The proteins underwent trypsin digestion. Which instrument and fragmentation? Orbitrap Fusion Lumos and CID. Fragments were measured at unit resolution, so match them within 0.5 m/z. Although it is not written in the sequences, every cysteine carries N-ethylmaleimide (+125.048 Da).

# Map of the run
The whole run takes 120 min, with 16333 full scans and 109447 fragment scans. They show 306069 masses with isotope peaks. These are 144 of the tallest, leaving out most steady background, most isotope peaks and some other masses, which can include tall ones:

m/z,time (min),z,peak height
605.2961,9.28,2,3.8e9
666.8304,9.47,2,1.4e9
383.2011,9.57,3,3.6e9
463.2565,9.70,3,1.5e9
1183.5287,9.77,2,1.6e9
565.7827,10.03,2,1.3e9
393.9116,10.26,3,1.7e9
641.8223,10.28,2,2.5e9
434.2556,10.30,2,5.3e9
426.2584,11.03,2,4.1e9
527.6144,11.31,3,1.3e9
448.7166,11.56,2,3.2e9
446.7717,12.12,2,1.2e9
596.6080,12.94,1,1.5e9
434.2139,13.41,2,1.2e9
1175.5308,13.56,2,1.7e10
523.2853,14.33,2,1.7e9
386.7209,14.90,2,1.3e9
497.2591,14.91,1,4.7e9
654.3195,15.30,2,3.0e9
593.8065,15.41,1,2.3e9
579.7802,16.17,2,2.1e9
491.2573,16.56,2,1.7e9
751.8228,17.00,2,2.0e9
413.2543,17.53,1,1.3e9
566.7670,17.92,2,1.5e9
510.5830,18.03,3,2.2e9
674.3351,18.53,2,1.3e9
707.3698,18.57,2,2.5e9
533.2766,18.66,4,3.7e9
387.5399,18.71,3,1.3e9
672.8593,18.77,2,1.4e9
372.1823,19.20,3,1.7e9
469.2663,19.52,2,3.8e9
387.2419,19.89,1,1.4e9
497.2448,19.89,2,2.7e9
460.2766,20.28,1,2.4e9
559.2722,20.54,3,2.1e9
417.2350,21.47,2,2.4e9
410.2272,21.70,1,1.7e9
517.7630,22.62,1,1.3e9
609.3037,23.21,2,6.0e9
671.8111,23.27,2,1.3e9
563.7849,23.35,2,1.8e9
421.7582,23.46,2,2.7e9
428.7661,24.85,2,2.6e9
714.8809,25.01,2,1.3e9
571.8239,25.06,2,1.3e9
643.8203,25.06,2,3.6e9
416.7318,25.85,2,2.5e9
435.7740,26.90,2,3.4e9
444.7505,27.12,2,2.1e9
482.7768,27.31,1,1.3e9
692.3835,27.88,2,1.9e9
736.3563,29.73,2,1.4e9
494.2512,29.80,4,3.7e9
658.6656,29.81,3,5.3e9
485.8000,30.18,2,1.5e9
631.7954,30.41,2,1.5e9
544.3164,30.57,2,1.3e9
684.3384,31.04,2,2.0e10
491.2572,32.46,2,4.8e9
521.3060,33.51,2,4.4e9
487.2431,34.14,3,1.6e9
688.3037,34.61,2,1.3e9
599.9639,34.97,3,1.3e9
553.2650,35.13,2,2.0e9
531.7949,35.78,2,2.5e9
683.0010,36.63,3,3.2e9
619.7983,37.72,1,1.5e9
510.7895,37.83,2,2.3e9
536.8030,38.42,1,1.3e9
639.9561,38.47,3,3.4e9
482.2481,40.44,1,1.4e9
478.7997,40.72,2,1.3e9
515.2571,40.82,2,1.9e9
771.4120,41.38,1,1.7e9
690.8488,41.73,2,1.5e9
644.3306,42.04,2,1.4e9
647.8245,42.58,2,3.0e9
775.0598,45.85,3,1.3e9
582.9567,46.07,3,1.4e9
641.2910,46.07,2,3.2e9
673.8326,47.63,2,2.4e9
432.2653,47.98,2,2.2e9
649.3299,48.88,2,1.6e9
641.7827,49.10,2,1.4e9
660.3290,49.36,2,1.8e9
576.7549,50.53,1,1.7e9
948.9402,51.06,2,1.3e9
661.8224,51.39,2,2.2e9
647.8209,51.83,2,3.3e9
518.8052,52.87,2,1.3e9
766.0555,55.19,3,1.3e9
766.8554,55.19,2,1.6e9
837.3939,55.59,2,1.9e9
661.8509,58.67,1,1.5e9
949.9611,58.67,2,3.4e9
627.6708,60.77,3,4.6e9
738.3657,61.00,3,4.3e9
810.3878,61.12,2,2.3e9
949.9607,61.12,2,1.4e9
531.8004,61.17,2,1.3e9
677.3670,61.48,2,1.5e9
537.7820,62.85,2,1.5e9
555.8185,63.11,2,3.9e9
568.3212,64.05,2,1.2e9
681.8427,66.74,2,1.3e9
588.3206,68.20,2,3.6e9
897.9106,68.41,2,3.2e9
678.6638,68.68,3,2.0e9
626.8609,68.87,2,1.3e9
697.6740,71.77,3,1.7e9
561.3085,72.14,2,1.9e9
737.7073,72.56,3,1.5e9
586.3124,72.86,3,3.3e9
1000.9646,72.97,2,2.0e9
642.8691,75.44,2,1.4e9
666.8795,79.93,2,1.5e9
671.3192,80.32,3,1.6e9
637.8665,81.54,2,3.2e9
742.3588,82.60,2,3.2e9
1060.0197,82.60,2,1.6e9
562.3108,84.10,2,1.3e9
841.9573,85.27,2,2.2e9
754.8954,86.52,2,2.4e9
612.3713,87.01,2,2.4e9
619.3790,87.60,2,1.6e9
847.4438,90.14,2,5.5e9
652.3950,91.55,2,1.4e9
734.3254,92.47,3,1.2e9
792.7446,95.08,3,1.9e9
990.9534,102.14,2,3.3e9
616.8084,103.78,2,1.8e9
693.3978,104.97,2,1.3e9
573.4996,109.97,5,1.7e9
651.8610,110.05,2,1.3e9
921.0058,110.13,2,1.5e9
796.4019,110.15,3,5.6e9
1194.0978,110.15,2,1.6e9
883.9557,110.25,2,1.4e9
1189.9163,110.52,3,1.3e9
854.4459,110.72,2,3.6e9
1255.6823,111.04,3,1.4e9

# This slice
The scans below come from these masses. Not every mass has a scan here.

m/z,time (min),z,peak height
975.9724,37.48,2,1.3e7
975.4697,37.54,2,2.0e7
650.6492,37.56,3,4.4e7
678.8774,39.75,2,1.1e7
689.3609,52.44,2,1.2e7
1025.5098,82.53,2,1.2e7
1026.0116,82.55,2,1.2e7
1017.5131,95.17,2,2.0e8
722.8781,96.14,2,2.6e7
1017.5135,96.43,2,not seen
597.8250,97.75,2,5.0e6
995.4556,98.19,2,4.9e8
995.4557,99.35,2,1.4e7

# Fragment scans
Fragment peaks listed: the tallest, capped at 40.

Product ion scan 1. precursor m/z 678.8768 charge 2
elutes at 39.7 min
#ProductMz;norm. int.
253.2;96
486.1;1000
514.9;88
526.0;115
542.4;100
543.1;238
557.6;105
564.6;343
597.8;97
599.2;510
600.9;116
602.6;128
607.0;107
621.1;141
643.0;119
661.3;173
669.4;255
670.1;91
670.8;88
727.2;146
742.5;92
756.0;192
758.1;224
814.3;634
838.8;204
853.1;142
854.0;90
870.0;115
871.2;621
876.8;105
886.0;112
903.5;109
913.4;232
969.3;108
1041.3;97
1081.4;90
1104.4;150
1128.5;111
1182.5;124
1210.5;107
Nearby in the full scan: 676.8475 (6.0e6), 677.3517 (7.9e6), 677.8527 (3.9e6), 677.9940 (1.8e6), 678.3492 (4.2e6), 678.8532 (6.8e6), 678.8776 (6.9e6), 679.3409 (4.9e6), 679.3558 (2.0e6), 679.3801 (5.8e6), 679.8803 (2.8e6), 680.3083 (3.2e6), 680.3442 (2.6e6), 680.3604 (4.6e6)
Fragment assignments:
ion	m/z
y4+	486.1
y5+	599.2
y6+	727.2
y7+	814.3
y8+	913.4
y10+	1128.5
y10++	564.6
b5+	543.1
b7+	758.1
b8+	871.2
b10+	1081.4
b11+	1182.5
parent-H2O++	670.1
Ranked matches:
  VESQVSQLPLTR, 99%

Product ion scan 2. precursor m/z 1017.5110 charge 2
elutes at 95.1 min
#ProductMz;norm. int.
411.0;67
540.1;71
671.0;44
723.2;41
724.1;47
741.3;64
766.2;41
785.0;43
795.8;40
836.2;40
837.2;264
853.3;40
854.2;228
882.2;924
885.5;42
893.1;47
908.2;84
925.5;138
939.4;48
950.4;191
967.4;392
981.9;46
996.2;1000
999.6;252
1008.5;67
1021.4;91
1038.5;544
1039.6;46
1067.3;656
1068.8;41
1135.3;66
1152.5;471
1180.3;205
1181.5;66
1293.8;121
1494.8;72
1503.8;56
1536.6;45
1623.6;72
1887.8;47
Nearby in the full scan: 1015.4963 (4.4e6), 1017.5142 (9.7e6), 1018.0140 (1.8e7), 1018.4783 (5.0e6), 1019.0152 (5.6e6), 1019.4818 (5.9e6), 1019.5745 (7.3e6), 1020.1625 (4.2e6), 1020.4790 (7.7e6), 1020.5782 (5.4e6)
Fragment assignments:
ion	m/z
y3+	411.0
y4+	540.1
y7+	882.2
y8+	996.2
y9+	1067.3
y10+	1180.3
y11+	1293.8
y13+	1536.6
y16++	925.5
y17++	981.9
b7+	741.3
b8+	854.2
b9+	967.4
b10+	1038.5
b11+	1152.5
b14+	1494.8
b15+	1623.6
b17+	1887.8
b7-H2O+	723.2
b8-H2O+	836.2
b8-NH3+	837.2
b9-NH3+	950.4
b10-NH3+	1021.4
a9+	939.4
parent-H2O++	1008.5
b10+ isotope	1039.6
y10+ isotope	1181.5
Ranked matches:
  AIEIANELLANPNMETYK, 99%

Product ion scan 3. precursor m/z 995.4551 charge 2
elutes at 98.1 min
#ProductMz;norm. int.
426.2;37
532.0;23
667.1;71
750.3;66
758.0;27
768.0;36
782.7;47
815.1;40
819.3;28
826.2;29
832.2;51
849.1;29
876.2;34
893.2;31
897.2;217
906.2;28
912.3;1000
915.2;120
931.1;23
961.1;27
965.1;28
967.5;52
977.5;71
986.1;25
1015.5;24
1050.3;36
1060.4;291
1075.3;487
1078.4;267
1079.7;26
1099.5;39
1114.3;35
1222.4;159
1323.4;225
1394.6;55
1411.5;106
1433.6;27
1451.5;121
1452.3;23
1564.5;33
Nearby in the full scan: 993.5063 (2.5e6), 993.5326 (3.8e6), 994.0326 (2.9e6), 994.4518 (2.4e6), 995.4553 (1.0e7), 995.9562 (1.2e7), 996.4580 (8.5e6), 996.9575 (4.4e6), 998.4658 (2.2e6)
Fragment assignments:
ion	m/z
y3+	532.0
y5+	758.0
y6+	815.1
y7+	912.3
y8+	1075.3
y9+	1222.4
y10+	1323.4
y11+	1394.6
y12+	1451.5
y13+	1564.5
y13++	782.7
y14++	832.2
b3+	426.2
b6+	667.1
b8+	915.2
b9+	1078.4
y12-H2O+	1433.6
b7-H2O+	750.3
b8-H2O+	897.2
b9-H2O+	1060.4
a9+	1050.3
Ranked matches:
  YYVLGATFYPGPECER, 99%

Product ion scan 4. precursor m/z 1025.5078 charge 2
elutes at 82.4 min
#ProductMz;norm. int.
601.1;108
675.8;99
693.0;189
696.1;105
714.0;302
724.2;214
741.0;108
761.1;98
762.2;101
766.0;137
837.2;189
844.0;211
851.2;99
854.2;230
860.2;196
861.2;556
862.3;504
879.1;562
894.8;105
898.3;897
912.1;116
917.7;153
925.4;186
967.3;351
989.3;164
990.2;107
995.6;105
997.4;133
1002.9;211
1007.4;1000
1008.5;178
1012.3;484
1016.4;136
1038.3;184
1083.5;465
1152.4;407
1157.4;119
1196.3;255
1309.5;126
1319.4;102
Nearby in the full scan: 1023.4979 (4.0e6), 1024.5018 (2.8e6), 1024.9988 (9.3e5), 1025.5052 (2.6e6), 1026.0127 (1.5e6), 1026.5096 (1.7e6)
Against scan 2, this peptide measures about 15.99 Da heavier. Recurring here: scan 2's b7+, b8+, b9+, b10+ and b11+. Moved by the same mass: scan 2's y7+ to 898.3, y8+ to 1012.3, y9+ to 1083.5, y10+ to 1196.3, y11+ to 1309.5.
Fragment assignments:
ion	m/z
y7+	898.3
y8+	1012.3
y9+	1083.5
y10+	1196.3
y11+	1309.5
b7+	741.0
b8+	854.2
b9+	967.3
b10+	1038.3
b11+	1152.4
b7-NH3+	724.2
b8-NH3+	837.2
parent-H2O++	1016.4
Ranked matches:
  AIEIANELLANPNM(+15.99)ETYK, 90%

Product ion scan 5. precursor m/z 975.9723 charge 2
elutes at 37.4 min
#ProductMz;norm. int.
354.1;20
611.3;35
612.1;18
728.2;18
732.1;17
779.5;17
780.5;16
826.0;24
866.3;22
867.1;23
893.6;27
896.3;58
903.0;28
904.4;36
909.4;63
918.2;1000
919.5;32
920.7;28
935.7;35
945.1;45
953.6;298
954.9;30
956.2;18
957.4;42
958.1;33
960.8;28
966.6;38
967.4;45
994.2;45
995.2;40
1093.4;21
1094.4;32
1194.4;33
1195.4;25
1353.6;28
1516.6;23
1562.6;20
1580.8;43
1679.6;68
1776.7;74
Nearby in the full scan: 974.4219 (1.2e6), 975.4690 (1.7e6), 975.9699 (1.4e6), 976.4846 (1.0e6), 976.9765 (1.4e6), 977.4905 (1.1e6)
Fragment assignments:
ion	m/z
y7+	779.5
y8+	866.3
y11+	1093.4
y12+	1194.4
y17++	918.2
y3-NH3+	354.1
y9-H2O+	919.5
b15-NH3+	1562.6
parent-H2O++	966.6
y12+ isotope	1195.4
Ranked matches:
  DRYYSATVGASGYSTPVR isolated at M+1, 90%

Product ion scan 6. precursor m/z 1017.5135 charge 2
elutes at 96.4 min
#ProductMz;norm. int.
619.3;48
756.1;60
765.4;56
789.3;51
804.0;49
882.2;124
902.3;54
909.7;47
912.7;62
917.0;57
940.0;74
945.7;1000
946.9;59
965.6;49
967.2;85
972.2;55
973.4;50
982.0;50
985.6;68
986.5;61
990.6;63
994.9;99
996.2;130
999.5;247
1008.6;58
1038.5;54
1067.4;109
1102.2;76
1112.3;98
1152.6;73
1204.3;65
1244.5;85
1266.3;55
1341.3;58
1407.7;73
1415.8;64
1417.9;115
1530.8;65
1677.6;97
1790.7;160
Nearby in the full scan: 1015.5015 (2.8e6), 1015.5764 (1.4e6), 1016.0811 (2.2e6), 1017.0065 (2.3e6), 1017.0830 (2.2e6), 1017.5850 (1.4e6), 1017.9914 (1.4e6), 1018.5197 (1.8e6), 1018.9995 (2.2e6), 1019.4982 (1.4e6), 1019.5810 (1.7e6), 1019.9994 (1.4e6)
The same precursor as scan 2. Recurring here: scan 2's b9+, b10+, b11+, y7+, y8+, y9+ and y17++.
Fragment assignments:
ion	m/z
y7+	882.2
y8+	996.2
y9+	1067.4
y17++	982.0
b9+	967.2
b10+	1038.5
b11+	1152.6
Ranked matches:
  AIEIANELLANPNMETYK, 90%

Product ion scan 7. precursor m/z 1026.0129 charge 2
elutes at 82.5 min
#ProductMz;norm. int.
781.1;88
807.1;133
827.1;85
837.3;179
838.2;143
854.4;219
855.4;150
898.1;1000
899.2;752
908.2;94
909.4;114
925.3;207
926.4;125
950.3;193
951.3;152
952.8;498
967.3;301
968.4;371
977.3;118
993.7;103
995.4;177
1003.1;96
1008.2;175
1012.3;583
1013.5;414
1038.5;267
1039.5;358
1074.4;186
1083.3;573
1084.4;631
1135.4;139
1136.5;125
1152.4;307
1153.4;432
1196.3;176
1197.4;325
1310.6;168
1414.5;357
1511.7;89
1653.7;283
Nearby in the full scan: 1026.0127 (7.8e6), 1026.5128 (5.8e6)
Fragment assignments:
ion	m/z
y7+	898.1
y8+	1012.3
y9+	1083.3
y10+	1196.3
b8+	854.4
b9+	967.3
b10+	1038.5
b11+	1152.4
b8-NH3+	837.3
b9-NH3+	950.3
b11-NH3+	1135.4
b8+ isotope	855.4
y8+ isotope	1013.5
b11-NH3+ isotope	1136.5
Ranked matches:
  AIEIANELLANPNM(+15.99)ETYK isolated at M+1, 30%
  AIEIAN(+0.98)ELLANPNM(+15.99)ETYK, 15%
  AIEIANELLAN(+0.98)PNM(+15.99)ETYK, 10%
A deamidated peptide is hard to tell from a heavier isotope of the unmodified one.

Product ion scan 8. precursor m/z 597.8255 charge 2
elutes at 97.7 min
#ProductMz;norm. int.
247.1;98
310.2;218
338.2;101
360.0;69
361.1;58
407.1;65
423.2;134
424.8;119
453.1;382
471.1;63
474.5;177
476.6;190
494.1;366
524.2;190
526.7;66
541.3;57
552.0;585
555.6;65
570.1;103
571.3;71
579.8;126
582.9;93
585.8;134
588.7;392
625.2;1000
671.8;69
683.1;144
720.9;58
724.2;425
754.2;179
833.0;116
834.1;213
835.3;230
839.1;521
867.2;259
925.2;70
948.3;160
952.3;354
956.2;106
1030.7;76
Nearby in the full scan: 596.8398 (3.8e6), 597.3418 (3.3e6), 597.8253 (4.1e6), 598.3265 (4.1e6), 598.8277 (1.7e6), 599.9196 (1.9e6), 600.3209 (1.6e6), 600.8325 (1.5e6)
Fragment assignments:
ion	m/z
y3+	423.2
y4+	494.1
y5+	625.2
y6+	724.2
y7+	839.1
y8+	952.3
y8++	476.6
b4+	471.1
b5+	570.1
y9-H2O++	524.2
b3-H2O+	338.2
b4-H2O+	453.1
b6-H2O+	683.1
b7-H2O+	754.2
parent-H2O++	588.7
Ranked matches:
  ELLDVMALYK, 99%

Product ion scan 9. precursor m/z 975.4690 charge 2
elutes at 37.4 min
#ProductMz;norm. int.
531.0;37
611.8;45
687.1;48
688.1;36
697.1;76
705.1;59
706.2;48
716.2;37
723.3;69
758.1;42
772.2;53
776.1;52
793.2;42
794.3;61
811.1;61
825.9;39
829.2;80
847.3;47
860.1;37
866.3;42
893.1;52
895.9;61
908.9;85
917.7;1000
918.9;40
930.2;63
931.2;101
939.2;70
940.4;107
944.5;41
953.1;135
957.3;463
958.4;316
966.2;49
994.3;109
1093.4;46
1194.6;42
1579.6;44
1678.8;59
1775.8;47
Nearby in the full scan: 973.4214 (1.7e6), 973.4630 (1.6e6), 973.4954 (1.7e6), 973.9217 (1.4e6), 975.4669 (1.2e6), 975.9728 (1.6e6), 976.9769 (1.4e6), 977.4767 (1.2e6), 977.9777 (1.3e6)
Fragment assignments:
ion	m/z
y8+	866.3
y10+	994.3
y11+	1093.4
y12+	1194.6
y16+	1678.8
y17++	917.7
b15+	1579.6
b17+	1775.8
y17-H2O++	908.9
Ranked matches:
  DRYYSATVGASGYSTPVR, 99%

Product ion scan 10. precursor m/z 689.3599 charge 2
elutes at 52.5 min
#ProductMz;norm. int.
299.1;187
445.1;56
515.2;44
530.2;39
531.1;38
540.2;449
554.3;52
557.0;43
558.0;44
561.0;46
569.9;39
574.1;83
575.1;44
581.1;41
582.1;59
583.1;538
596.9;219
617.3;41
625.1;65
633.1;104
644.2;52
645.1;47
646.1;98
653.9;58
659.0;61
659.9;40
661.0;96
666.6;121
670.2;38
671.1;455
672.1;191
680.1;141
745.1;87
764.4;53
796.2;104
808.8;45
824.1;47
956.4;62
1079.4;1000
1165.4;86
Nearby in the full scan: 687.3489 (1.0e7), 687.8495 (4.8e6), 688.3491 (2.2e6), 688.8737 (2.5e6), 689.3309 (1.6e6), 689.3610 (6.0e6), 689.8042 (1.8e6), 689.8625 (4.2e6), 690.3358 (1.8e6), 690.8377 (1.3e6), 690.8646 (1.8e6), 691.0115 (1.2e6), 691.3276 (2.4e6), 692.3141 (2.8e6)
Fragment assignments:
ion	m/z
y5+	633.1
y6+	796.2
y9+	1079.4
y9++	540.2
y10++	596.9
y11++	661.0
b3+	299.1
b6+	582.1
b7+	745.1
b8-H2O+	824.1
parent-H2O++	680.1
Ranked matches:
  GQIPADYPYVVR, 50%

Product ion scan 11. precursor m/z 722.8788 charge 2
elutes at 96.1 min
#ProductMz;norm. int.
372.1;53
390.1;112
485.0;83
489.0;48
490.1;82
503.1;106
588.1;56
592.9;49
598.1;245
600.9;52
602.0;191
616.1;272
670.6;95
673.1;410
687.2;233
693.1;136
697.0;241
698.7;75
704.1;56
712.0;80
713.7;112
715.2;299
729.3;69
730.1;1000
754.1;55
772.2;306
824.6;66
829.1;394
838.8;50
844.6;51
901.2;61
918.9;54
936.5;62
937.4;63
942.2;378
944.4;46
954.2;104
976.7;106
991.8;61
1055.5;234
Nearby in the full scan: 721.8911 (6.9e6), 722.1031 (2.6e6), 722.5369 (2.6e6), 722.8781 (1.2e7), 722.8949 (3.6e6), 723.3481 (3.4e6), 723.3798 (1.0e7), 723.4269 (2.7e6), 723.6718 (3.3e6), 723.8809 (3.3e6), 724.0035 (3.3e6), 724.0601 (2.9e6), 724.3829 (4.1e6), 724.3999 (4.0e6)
Fragment assignments:
ion	m/z
y4+	489.0
y6+	673.1
y7+	730.1
y8+	829.1
y9+	942.2
y10+	1055.5
b3+	390.1
b4+	503.1
b5+	616.1
b6+	715.2
b7+	772.2
y7-H2O+	712.0
b3-H2O+	372.1
b4-H2O+	485.0
b5-H2O+	598.1
a5+	588.1
parent-H2O++	713.7
Ranked matches:
  EFIILVGPSGCGK, 99%

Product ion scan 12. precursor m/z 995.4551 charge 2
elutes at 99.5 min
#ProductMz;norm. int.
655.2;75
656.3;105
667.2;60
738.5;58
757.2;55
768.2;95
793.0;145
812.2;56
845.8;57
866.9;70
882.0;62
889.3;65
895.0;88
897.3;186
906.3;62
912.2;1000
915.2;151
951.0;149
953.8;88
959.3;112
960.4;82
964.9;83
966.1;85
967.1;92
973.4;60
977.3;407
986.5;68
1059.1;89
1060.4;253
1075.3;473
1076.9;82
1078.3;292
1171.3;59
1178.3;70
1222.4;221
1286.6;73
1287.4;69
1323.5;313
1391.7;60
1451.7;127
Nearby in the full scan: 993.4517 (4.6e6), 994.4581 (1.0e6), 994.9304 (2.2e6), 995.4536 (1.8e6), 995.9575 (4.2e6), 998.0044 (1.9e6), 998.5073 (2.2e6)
The same precursor as scan 3. The peaks in common include scan 3's b6+, b8+, b9+, y7+, y8+, y9+ and y10+.
Fragment assignments:
ion	m/z
y7+	912.2
y8+	1075.3
y9+	1222.4
y10+	1323.5
b6+	667.2
b7+	768.2
b8+	915.2
b9+	1078.3
b8-H2O+	897.3
b9-H2O+	1060.4
parent-H2O++	986.5
Ranked matches:
  YYVLGATFYPGPECER, 90%

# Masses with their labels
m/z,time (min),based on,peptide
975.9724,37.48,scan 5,DRYYSATVGASGYSTPVR isolated at M+1
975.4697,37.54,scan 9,DRYYSATVGASGYSTPVR
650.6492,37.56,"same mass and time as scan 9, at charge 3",DRYYSATVGASGYSTPVR
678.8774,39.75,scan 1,VESQVSQLPLTR
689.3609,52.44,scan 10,GQIPADYPYVVR (uncertain)
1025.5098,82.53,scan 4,AIEIANELLANPNM(+15.99)ETYK
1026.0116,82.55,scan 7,AIEIANELLANPNM(+15.99)ETYK isolated at M+1 (only a guess)
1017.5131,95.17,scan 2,AIEIANELLANPNMETYK
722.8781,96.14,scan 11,EFIILVGPSGCGK
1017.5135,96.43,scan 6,AIEIANELLANPNMETYK
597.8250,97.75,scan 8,ELLDVMALYK
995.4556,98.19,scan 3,YYVLGATFYPGPECER
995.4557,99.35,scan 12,YYVLGATFYPGPECER